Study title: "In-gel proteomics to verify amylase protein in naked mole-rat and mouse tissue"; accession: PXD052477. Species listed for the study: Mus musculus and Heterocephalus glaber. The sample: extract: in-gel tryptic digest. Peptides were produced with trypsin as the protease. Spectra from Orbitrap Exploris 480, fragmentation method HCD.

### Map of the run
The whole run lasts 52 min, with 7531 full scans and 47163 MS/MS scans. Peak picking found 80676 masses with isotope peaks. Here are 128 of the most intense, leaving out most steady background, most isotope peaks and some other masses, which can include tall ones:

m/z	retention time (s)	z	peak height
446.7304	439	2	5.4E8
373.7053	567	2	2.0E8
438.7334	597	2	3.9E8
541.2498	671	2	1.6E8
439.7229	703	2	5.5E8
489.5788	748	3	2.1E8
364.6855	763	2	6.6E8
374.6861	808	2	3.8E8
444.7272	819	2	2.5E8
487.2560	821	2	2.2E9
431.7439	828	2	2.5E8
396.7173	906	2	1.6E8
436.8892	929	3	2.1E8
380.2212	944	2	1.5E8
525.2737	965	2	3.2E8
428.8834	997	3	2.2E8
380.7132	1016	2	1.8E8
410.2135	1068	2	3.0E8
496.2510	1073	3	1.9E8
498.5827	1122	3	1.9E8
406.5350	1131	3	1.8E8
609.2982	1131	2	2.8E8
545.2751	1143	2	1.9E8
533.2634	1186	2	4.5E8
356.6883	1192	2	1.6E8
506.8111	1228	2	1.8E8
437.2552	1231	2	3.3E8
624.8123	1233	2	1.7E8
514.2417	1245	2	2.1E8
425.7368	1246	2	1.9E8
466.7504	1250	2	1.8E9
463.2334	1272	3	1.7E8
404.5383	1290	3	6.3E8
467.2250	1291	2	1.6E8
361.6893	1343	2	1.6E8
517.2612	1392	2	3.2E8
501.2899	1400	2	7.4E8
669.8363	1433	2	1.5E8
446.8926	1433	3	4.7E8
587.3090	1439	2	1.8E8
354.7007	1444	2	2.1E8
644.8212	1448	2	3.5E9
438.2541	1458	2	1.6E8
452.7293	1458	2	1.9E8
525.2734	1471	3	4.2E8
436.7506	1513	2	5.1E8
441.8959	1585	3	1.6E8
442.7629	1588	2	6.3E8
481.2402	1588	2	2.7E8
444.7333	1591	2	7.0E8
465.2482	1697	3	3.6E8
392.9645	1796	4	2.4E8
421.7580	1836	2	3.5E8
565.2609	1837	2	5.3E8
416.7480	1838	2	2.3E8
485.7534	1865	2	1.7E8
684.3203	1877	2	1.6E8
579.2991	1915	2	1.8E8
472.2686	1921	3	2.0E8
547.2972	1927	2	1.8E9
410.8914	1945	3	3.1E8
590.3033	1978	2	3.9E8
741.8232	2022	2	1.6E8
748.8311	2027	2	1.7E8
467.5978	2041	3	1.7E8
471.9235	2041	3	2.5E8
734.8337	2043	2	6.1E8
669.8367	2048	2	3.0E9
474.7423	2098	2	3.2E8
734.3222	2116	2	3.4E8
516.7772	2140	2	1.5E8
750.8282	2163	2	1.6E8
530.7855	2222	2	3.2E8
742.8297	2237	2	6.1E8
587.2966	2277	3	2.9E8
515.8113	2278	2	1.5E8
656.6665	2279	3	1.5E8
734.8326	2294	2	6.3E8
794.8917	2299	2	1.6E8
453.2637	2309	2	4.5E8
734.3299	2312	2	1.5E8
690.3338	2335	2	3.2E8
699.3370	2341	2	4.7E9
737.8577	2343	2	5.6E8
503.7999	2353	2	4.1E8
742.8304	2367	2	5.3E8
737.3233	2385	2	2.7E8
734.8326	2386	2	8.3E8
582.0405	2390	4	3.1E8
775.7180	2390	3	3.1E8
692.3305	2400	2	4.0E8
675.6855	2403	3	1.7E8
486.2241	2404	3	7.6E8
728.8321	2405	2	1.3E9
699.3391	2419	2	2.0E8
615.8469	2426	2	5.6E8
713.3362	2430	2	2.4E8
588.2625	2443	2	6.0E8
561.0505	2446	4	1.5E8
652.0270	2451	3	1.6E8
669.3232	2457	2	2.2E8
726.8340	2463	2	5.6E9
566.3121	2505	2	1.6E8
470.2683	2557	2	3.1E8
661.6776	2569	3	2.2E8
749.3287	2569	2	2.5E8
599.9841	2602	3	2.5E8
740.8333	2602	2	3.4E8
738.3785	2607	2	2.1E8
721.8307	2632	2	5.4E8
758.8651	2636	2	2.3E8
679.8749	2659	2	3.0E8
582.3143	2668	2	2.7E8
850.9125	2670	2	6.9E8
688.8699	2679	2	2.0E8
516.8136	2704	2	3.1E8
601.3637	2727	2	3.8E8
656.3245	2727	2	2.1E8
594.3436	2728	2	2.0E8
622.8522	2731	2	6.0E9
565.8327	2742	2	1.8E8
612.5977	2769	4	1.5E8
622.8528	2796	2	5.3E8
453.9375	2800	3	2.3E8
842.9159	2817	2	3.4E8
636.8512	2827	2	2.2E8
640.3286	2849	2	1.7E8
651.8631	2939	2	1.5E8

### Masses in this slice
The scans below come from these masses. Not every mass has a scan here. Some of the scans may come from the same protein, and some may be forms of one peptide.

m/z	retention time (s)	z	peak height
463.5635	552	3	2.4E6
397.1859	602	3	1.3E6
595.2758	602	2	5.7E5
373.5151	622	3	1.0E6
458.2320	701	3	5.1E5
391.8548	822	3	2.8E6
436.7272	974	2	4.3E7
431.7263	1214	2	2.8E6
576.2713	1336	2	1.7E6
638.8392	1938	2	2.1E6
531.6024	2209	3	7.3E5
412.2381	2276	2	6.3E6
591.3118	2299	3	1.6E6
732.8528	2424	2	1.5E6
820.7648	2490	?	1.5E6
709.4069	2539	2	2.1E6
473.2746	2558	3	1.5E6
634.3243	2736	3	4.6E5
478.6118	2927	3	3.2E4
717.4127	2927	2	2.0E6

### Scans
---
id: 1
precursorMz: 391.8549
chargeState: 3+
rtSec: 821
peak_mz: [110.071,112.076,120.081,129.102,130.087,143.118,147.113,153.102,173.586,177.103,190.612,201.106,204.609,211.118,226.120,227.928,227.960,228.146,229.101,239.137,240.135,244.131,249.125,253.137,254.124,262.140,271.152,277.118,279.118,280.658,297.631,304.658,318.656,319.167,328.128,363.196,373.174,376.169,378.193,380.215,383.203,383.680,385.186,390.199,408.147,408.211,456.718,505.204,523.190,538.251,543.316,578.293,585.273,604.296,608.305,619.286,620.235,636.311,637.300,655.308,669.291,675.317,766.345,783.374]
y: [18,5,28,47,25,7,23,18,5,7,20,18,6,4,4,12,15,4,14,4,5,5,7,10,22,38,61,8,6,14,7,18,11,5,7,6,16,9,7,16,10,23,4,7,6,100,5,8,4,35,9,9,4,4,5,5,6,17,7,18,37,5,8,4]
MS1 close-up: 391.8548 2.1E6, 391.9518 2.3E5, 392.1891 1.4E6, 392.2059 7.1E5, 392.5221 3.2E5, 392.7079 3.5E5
Assignments: {"b3": 408.21, "b2": 271.15, "y1-H2O": 129.10, "y2": 262.14, "y5": 669.29, "y4": 538.25, "F immonium": 120.08, "y1-NH3": 130.09, "y1": 147.11, "y6++": 383.68, "b2-NH3": 254.12, "H immonium": 110.07, "int. PM-CO": 201.11, "a3": 380.22, "y3-H2O": 373.17, "int. PM": 229.10, "b5++": 318.66, "b4++": 253.14, "int. PMF": 376.17, "int. FE": 277.12, "y6": 766.35, "b3-H2O": 390.20, "int. FE-CO": 249.13, "b3++": 204.61, "int. PMFED": 620.24, "int. MF": 279.12, "y2-H2O": 244.13, "int. MFED": 523.19, "b6": 783.37}
Interpretation: NRHPMFEDK, high, 99%
Protein: Cytochrome P450 (LOC101706775, G5C9W4, Heterocephalus glaber)

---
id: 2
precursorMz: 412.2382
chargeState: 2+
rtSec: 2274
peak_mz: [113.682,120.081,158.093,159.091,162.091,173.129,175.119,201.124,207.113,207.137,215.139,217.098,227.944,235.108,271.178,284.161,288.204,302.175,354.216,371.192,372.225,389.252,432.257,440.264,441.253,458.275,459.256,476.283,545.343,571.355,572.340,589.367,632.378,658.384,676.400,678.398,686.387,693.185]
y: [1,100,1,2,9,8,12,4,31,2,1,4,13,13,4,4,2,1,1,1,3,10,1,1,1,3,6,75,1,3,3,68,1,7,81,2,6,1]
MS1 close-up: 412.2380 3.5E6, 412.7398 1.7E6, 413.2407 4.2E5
Assignments: {"F immonium": 120.08, "y6": 676.40, "y4": 476.28, "y5": 589.37, "a2": 207.11, "b2": 235.11, "y1": 175.12, "y3": 389.25, "int. SI-CO": 173.13, "y6-H2O": 658.38, "y4-NH3": 459.26, "y2-NH3": 271.18, "b2-H2O": 217.10, "int. SI": 201.12, "y3-NH3": 372.23, "y5-NH3": 572.34, "y5-H2O": 571.36, "y4-H2O": 458.28, "y2": 288.20, "y1-NH3": 158.09, "int. TL": 215.14}
Interpretation: FSISTLR, high, 99%
Protein: Cytochrome P450 (LOC101706775, G5C9W4, Heterocephalus glaber)

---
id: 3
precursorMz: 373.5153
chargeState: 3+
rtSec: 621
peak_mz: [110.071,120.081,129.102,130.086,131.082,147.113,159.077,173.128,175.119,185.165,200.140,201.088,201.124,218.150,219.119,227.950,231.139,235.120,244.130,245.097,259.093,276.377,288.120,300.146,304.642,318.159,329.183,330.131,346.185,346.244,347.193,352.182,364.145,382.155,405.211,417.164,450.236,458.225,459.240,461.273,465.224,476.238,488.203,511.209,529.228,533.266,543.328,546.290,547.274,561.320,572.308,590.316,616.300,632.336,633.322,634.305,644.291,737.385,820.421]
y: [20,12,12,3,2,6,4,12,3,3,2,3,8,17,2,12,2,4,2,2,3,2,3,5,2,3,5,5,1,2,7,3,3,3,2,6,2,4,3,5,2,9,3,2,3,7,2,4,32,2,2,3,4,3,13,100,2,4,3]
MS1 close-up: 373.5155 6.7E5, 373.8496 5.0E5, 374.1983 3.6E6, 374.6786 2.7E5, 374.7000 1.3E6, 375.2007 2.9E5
Assignments: {"H immonium": 110.07, "y2": 218.15, "y1-H2O": 129.10, "F immonium": 120.08, "y2-NH3": 201.12, "y1": 147.11, "y4": 461.27, "b2": 235.12, "y6": 737.39, "y1-NH3": 130.09, "b4": 529.23, "b3-H2O": 364.15, "y5": 590.32, "b3-CH4SO": 318.16, "b3": 382.16, "precursor-CH4SO+++": 352.18, "y7-CH4SO": 820.42, "y5-H2O": 572.31, "y3": 346.24, "b4-H2O": 511.21, "y2-H2O": 200.14, "y4++": 231.14, "b4-CH4SO": 465.22}
Interpretation: HPM(+15.99)FEDKAK, high, 99%
Protein: Cytochrome P450 (LOC101706775, G5C9W4, Heterocephalus glaber)

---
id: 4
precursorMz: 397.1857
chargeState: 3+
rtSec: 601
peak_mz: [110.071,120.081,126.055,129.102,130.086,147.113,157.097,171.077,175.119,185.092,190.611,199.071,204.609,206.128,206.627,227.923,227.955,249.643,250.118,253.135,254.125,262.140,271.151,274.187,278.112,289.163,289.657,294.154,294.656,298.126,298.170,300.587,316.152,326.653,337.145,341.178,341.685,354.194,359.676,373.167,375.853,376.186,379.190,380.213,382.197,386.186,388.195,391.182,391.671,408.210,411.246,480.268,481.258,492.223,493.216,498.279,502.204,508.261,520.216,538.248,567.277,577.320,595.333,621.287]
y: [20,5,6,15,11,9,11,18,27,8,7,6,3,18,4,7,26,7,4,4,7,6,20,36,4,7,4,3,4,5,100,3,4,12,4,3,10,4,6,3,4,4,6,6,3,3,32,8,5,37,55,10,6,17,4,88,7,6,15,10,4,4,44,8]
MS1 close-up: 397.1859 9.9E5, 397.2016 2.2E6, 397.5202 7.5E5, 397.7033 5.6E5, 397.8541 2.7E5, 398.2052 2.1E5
Relative to scan 1, this peptide measures about 15.99 Da heavier. The peaks in common include that scan's b2, b3, b3++, b4++, y1, y2 and y4. Shifted by that mass, divided by the ion's charge: scan 1's b5++ to 326.65, y6++ to 391.67.
Assignments: {"b3": 408.21, "H immonium": 110.07, "b2": 271.15, "y1-H2O": 129.10, "b5++": 326.65, "y1-NH3": 130.09, "y4": 538.25, "y1": 147.11, "y3": 391.18, "y5-CH4SO": 621.29, "b2-NH3": 254.13, "y2": 262.14, "a3": 380.21, "y6-CH4SO++": 359.68, "y6++": 391.67, "F immonium": 120.08, "precursor-CH4SO+++ isotope": 376.19, "b4++": 253.14, "precursor-CH4SO+++": 375.85, "b3++": 204.61}
Interpretation: NRHPM(+15.99)FEDK, high, 99%
Protein: Cytochrome P450 (LOC101706775, G5C9W4, Heterocephalus glaber)

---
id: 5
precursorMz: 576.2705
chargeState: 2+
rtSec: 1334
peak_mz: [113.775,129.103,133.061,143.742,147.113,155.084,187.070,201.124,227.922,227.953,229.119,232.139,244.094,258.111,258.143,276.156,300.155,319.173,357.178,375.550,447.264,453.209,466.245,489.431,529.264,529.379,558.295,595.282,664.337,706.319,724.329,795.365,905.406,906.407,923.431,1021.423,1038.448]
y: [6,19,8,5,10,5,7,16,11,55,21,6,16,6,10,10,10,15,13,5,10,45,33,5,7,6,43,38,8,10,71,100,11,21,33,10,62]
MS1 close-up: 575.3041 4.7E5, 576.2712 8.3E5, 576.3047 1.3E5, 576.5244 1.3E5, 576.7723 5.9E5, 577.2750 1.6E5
Assignments: {"y7": 795.37, "y6": 724.33, "y9": 1038.45, "y8-H2O++": 453.21, "y5": 595.28, "y8": 923.43, "y4": 466.25, "b2": 229.12, "y8-NH3": 906.41, "a2": 201.12, "int. DQ": 244.09, "y3": 319.17, "b3": 357.18, "y8-H2O": 905.41, "y9-NH3": 1021.42, "y6-H2O": 706.32, "y2": 232.14}
Interpretation: IDQAEEFSGR, high, 99%
Protein: Cytochrome P450 (LOC101706775, G5C9W4, Heterocephalus glaber)

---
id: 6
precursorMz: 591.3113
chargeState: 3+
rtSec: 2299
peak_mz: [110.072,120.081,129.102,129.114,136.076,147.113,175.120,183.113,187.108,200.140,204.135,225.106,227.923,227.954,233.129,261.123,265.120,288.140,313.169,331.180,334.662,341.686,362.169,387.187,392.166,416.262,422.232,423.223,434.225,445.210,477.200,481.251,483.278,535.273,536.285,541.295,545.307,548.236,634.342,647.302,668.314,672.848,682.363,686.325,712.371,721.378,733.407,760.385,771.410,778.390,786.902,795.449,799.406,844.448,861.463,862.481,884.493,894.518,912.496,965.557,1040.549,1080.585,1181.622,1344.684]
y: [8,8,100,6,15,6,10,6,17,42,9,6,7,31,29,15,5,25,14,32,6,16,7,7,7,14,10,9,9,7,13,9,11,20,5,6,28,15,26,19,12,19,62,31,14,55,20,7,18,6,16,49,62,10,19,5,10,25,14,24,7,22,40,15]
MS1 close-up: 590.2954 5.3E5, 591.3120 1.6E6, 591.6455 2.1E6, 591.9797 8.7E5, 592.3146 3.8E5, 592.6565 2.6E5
Assignments: {"b14++": 799.41, "y5": 682.36, "y12++": 721.38, "y6": 795.45, "b2": 200.14, "y10": 1181.62, "b3": 331.18, "int. PY-CO": 233.13, "y4": 545.31, "y7": 894.52, "y8": 965.56, "y9": 1080.59, "int. PYTDAV": 647.30, "y11++": 672.85, "y13++": 786.90, "y5++": 341.69, "int. PY": 261.12, "y11": 1344.68, "int. PYTDA": 548.24, "Y immonium": 136.08, "y3": 416.26, "b3-H2O": 313.17, "y12-H2O++": 712.37, "int. PYTD": 477.20, "y8++": 483.28, "y1": 175.12, "y12+++": 481.25, "H immonium": 110.07, "int. TDAV": 387.19, "int. PYT": 362.17, "int. MPY": 392.17, "b2-NH3": 183.11, "R immonium": 129.11, "y13-NH3++": 778.39, "int. YT": 265.12}
Interpretation: AKMPYTDAVIHEIQR, high, 99%
Protein: Cytochrome P450 (LOC101706775, G5C9W4, Heterocephalus glaber)
Probable second peptide in the scan: NRPSSGSLIQVVTTEGK (3+), giving y1 147.11, y2 204.14, y4 434.23, y5 535.27, y6 634.34, b7 686.33, y7 733.41, b9 912.50, b10 1040.55

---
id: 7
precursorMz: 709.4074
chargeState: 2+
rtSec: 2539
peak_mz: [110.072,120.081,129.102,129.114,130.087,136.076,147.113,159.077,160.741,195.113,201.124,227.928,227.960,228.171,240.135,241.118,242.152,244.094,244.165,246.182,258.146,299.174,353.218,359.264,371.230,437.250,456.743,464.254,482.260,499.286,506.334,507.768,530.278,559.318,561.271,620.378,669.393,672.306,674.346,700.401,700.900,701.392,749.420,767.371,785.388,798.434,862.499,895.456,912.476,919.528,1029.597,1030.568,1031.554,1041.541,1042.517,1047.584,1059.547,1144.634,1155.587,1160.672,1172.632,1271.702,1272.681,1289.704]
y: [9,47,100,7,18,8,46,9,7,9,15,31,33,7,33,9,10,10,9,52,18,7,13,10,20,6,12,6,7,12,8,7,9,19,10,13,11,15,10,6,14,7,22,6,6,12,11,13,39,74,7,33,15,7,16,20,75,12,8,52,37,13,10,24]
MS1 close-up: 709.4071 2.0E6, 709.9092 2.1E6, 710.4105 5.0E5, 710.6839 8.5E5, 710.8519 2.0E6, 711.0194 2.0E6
Assignments: {"y1-H2O": 129.10, "b9": 1059.55, "y8": 919.53, "y10": 1160.67, "y2": 246.18, "F immonium": 120.08, "y1": 147.11, "b8": 912.48, "b10": 1172.63, "b2-H2O": 240.14, "y11": 1289.70, "y6": 749.42, "b3": 371.23, "y9": 1047.58, "b2": 258.15, "y1-NH3": 130.09, "b9-NH3": 1042.52, "a9": 1031.55, "precursor-NH3++": 700.90, "b3-H2O": 353.22, "b8-NH3": 895.46, "b11": 1271.70, "y5": 620.38, "b8++": 456.74, "b7": 798.43, "b4": 499.29, "a10": 1144.63, "y7": 862.50, "b6": 669.39, "y11-NH3": 1272.68, "y3": 359.26, "int. EN": 244.09, "int. LQ": 242.15, "b2-NH3": 241.12, "b9++": 530.28, "y4": 506.33, "b4-NH3": 482.26, "int. LQG": 299.17, "y2-H2O": 228.17, "b9-H2O": 1041.54, "precursor-H2O++": 700.40}
Interpretation: KELQGLENFIVK, high, 99%
Protein: Cytochrome P450 (LOC101706775, G5C9W4, Heterocephalus glaber)

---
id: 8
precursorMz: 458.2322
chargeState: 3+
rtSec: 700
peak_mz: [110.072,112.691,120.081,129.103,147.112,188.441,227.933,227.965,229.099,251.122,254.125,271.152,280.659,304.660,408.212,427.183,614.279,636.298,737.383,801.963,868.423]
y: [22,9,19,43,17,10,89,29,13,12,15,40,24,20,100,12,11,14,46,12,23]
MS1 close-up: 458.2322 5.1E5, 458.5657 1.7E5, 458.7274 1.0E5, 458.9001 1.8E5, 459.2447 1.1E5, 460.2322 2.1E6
Against scan 1, the neutral mass is about 199.13 Da heavier. Recurring here: scan 1's b2, b3 and y1. Moved by the same mass: that scan's y4 to 737.38 (y6 here), y5 to 868.42 (y7 here).
Assignments: {"b3": 408.21, "y6": 737.38, "y1-H2O": 129.10, "b2": 271.15, "y7": 868.42, "H immonium": 110.07, "F immonium": 120.08, "y1": 147.11, "b2-NH3": 254.13, "b5": 636.30, "int. PM": 229.10}
Interpretation: NRHPMFEDKAK, high, 99%
Protein: Cytochrome P450 (LOC101706775, G5C9W4, Heterocephalus glaber)

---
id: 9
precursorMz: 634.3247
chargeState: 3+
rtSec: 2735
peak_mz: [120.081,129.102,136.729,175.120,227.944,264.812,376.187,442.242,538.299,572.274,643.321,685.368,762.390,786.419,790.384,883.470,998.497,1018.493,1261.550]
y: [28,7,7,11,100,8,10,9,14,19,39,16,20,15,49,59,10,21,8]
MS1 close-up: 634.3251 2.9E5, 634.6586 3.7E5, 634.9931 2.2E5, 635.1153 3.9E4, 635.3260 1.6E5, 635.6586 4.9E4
Assignments: {"y7": 883.47, "b7": 790.38, "b6": 643.32, "F immonium": 120.08, "b9": 1018.49, "a7": 762.39, "b5": 572.27, "y5": 685.37, "y6": 786.42, "y4": 538.30, "y1": 175.12, "y8": 998.50, "int. FID": 376.19, "y7++": 442.24}
Interpretation: RETQGAFIDPTFYLSR, high, 99%
Protein: Cytochrome P450 (LOC101706775, G5C9W4, Heterocephalus glaber)

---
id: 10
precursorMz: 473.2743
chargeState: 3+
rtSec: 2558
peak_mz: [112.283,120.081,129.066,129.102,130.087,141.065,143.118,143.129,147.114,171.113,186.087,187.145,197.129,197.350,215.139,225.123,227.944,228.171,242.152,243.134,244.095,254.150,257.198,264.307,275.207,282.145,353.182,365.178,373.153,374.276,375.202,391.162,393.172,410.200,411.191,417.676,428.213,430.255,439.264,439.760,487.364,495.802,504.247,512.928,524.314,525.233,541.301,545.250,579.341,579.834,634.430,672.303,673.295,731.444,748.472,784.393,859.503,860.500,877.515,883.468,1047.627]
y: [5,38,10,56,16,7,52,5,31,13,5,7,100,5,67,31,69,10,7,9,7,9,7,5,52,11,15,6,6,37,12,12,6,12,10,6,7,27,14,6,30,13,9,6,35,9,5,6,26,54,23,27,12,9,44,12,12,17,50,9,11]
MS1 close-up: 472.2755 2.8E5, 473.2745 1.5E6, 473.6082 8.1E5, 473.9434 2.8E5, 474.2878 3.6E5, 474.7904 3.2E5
Assignments: {"a2": 215.14, "y1-H2O": 129.10, "y10-NH3++": 579.83, "y2": 275.21, "int. GL-CO": 143.12, "y7": 877.52, "y6": 748.47, "F immonium": 120.08, "y3": 374.28, "y9++": 524.31, "b2-H2O": 225.12, "y1": 147.11, "y4": 487.36, "y7-H2O++": 430.26, "y10-H2O++": 579.34, "y5": 634.43, "y7-NH3": 860.50, "y1-NH3": 130.09, "b3-H2O": 353.18, "y7++": 439.26, "int. GL": 171.11, "y8++": 495.80, "int. ENF": 391.16, "b7": 784.39, "y7-H2O": 859.50, "b4-H2O": 410.20, "int. NFI": 375.20, "y9": 1047.63, "b4-NH3": 411.19, "int. VK": 228.17, "int. LENF": 504.25, "y6-NH3": 731.44, "b2": 243.13, "int. EN": 244.10, "b4": 428.21, "y2-H2O": 257.20, "int. LQ": 242.15, "int. ENF-H2O": 373.15, "b5": 541.30, "int. QG": 186.09}
Interpretation: ELQGLENFIVKK, high, 99%
Protein: Cytochrome P450 (LOC101706775, G5C9W4, Heterocephalus glaber)

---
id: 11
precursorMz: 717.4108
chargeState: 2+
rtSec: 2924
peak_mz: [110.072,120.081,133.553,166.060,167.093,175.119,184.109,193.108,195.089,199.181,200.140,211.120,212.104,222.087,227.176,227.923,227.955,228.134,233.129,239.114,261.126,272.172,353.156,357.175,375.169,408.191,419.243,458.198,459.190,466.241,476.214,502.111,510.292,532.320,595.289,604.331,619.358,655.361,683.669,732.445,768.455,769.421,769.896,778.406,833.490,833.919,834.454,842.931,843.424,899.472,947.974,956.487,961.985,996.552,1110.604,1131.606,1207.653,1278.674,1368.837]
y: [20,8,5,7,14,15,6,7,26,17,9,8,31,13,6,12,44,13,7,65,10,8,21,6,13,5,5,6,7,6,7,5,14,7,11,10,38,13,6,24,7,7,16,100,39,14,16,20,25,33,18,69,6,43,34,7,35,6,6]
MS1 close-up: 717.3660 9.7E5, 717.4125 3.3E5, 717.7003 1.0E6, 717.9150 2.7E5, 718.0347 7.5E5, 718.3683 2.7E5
Assignments: {"y8": 996.55, "y7": 833.49, "y5": 619.36, "y10": 1207.65, "y9": 1110.60, "y6": 732.45, "a2": 199.18, "y1": 175.12, "int. PNY": 375.17, "y10++": 604.33, "F immonium": 120.08, "y2": 272.17, "int. PNYT": 476.21, "y4": 532.32, "b2": 227.18}
Interpretation: ILPNYTISFLPR, high, 99%
Protein: a variant or close relative of Cytochrome P450 (LOC101706775, G5C9W4, Heterocephalus glaber)

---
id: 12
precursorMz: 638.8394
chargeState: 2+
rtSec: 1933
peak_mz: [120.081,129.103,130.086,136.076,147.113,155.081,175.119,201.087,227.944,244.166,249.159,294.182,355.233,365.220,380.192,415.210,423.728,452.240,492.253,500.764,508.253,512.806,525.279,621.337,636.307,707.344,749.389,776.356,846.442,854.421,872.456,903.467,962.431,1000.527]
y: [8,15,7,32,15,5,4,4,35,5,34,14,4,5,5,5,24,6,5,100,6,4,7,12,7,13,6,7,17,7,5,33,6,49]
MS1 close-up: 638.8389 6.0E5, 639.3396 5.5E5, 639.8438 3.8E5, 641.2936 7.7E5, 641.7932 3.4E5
Assignments: {"y9++": 500.76, "y9": 1000.53, "a2": 249.16, "y8": 903.47, "Y immonium": 136.08, "y7++": 423.73, "y7": 846.44, "y1": 147.11, "y1-H2O": 129.10, "y2": 294.18, "y5": 621.34, "F immonium": 120.08, "y1-NH3": 130.09, "int. PGPQQQ": 636.31, "y8++": 452.24, "y6": 749.39, "int. PGPQQ": 508.25, "y7-NH3++": 415.21, "y3": 365.22, "int. PGPQ": 380.19, "int. PG": 155.08, "y9-NH3++": 492.25}
Interpretation: YLPGPQQQAFK, high, 99%
Protein: Cytochrome P450 (LOC101706775, G5C9W4, Heterocephalus glaber)

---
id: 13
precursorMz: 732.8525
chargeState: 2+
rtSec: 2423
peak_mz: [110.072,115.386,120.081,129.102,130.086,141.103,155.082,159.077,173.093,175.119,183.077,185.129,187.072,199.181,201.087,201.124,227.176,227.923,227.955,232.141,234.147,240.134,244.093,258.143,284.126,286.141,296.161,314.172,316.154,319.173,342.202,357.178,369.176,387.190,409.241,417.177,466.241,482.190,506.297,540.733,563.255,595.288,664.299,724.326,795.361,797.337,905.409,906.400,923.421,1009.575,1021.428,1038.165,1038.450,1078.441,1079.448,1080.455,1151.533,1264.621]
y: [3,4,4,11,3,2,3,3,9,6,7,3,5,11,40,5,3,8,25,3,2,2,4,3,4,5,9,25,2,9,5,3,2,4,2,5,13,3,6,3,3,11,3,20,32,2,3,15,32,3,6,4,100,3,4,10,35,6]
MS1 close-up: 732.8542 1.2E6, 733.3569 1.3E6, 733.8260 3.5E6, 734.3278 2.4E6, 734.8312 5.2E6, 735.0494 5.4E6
Compared with scan 5, the neutral mass is about 313.16 Da heavier. The peaks in common include that scan's y2, y3, y4, y5, y6, y7, y8 and y9.
Assignments: {"y9": 1038.45, "b2": 201.09, "y10": 1151.53, "y7": 795.36, "y8": 923.42, "b3": 314.17, "y6": 724.33, "y8-NH3": 906.40, "y4": 466.24, "int. LI-CO": 199.18, "y5": 595.29, "y3": 319.17, "b3-H2O": 296.16, "a2": 173.09, "b2-H2O": 183.08, "y11": 1264.62, "y9-NH3": 1021.43, "y1": 175.12, "int. LID": 342.20, "F immonium": 120.08, "int. DQ": 244.09, "y8-H2O": 905.41, "int. IDQ": 357.18, "int. LI": 227.18, "int. AL": 185.13, "y2": 232.14, "b4-H2O": 409.24}
Interpretation: EALIDQAEEFSGR, high, 99%
Protein: Cytochrome P450 (LOC101706775, G5C9W4, Heterocephalus glaber)

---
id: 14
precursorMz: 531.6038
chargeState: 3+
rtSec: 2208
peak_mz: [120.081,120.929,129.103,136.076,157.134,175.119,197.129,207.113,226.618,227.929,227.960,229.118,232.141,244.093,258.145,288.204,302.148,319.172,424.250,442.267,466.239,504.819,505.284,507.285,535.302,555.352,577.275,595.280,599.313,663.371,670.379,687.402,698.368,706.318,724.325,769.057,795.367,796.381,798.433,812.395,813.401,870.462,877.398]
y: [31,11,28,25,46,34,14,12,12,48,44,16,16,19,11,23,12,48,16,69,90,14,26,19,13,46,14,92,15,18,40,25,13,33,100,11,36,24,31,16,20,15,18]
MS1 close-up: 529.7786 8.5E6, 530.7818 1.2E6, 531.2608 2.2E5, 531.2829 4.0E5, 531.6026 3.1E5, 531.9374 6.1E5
Against scan 13, the neutral mass is about 128.10 Da heavier. Shared peaks include that scan's y1, y2, y3, y4, y5, y6 and y7. Shifted by that mass: that scan's b3 to 442.27 (b4 here).
Assignments: {"y6": 724.33, "y5": 595.28, "y4": 466.24, "b4": 442.27, "y3": 319.17, "b5": 555.35, "b6": 670.38, "y7": 795.37, "y1": 175.12, "y6-H2O": 706.32, "b7": 798.43, "F immonium": 120.08, "int. DQ": 244.09, "int. ID": 229.12, "y2": 232.14, "b4-H2O": 424.25, "y5-H2O": 577.28, "y3-NH3": 302.15, "b2": 258.15}
Interpretation: KEALIDQAEEFSGR, high, 99%
Protein: Cytochrome P450 (LOC101706775, G5C9W4, Heterocephalus glaber)

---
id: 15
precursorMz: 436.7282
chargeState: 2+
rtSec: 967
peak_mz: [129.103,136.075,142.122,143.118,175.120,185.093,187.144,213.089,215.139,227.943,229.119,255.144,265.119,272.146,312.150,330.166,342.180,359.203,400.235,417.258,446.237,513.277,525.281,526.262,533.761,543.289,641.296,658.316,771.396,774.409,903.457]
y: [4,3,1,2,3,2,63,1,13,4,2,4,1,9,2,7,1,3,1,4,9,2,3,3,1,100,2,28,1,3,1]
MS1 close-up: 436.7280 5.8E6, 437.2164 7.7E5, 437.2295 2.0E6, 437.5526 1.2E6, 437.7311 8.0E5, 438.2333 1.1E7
Assignments: {"y5": 543.29, "a2": 187.14, "y6": 658.32, "b2": 215.14, "y4": 446.24, "y5++": 272.15, "b3": 330.17, "y2-NH3": 255.14, "y5-H2O": 525.28, "y3": 359.20, "y1": 175.12, "y5-NH3": 526.26, "int. LD": 229.12, "int. PS": 185.09, "y6-NH3": 641.30, "y3-NH3": 342.18, "y7": 771.40, "int. DP": 213.09}
Interpretation: TLDPSSPR, high, 99%
Protein: Cytochrome P450 (LOC101706775, G5C9W4, Heterocephalus glaber)

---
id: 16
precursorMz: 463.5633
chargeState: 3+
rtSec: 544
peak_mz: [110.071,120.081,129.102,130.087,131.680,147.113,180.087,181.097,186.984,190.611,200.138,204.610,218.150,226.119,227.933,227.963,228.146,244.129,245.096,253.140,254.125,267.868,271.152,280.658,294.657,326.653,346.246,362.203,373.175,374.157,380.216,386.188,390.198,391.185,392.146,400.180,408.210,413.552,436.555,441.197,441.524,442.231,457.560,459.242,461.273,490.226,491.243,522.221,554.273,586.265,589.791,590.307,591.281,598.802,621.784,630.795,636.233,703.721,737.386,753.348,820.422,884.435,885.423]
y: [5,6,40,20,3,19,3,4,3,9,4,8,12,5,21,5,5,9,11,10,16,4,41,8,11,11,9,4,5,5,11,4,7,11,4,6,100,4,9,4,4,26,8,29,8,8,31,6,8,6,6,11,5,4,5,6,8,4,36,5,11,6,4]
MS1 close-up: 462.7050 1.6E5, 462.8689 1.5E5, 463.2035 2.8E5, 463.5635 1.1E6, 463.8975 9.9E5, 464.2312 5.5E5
Compared with scan 8, the neutral mass is about 15.99 Da heavier. Shared peaks include scan 8's b2, b3, y1 and y6. Shifted by that mass: scan 8's y7 to 884.44.
Assignments: {"b3": 408.21, "b2": 271.15, "y1-H2O": 129.10, "y6": 737.39, "y8++": 491.24, "y8-CH4SO++": 459.24, "precursor-CH4SO+++": 442.23, "y1-NH3": 130.09, "y1": 147.11, "b2-NH3": 254.13, "y2": 218.15, "y5": 590.31, "b5++": 326.65, "a3": 380.22, "y7-CH4SO": 820.42, "int. PM(+15.99)": 245.10, "b3-NH3": 391.19, "b2-H2O": 253.14, "y3": 346.25, "b4-H2O++": 244.13, "y4": 461.27, "b3++": 204.61, "precursor-H2O+++": 457.56, "int. PM(+15.99)FED": 636.23, "b3-H2O": 390.20, "b9++": 586.27, "y7": 884.44, "b6++": 400.18, "b8++": 522.22, "F immonium": 120.08, "H immonium": 110.07, "b10++": 621.78, "int. FED": 392.15, "y2-H2O": 200.14}
Interpretation: NRHPM(+15.99)FEDKAK, high, 99%
Protein: Cytochrome P450 (LOC101706775, G5C9W4, Heterocephalus glaber)

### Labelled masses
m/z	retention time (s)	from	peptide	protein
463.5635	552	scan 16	NRHPM(+15.99)FEDKAK	Cytochrome P450 (G5C9W4)
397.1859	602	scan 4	NRHPM(+15.99)FEDK	Cytochrome P450 (G5C9W4)
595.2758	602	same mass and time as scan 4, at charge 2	NRHPM(+15.99)FEDK	Cytochrome P450 (G5C9W4)
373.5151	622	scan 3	HPM(+15.99)FEDKAK	Cytochrome P450 (G5C9W4)
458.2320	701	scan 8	NRHPMFEDKAK	Cytochrome P450 (G5C9W4)
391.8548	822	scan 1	NRHPMFEDK	Cytochrome P450 (G5C9W4)
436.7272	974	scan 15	TLDPSSPR	Cytochrome P450 (G5C9W4)
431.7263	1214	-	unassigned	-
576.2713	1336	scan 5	IDQAEEFSGR	Cytochrome P450 (G5C9W4)
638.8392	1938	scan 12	YLPGPQQQAFK	Cytochrome P450 (G5C9W4)
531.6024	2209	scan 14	KEALIDQAEEFSGR	Cytochrome P450 (G5C9W4)
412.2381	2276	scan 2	FSISTLR	Cytochrome P450 (G5C9W4)
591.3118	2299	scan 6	AKMPYTDAVIHEIQR	Cytochrome P450 (G5C9W4)
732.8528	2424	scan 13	EALIDQAEEFSGR	Cytochrome P450 (G5C9W4)
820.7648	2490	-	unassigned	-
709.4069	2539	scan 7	KELQGLENFIVK	Cytochrome P450 (G5C9W4)
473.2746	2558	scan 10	ELQGLENFIVKK	Cytochrome P450 (G5C9W4)
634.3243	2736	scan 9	RETQGAFIDPTFYLSR	Cytochrome P450 (G5C9W4)
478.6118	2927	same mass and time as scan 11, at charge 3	ILPNYTISFLPR	a variant or close relative of Cytochrome P450 (G5C9W4)
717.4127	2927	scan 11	ILPNYTISFLPR	a variant or close relative of Cytochrome P450 (G5C9W4)

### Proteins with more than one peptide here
- Scans 1, 2, 3, 4, 5, 6, 7, 8, 9, 10, 11, 12, 13, 14, 15 and 16: 14 peptides of Cytochrome P450 (LOC101706775, G5C9W4, Heterocephalus glaber) or of its close relatives.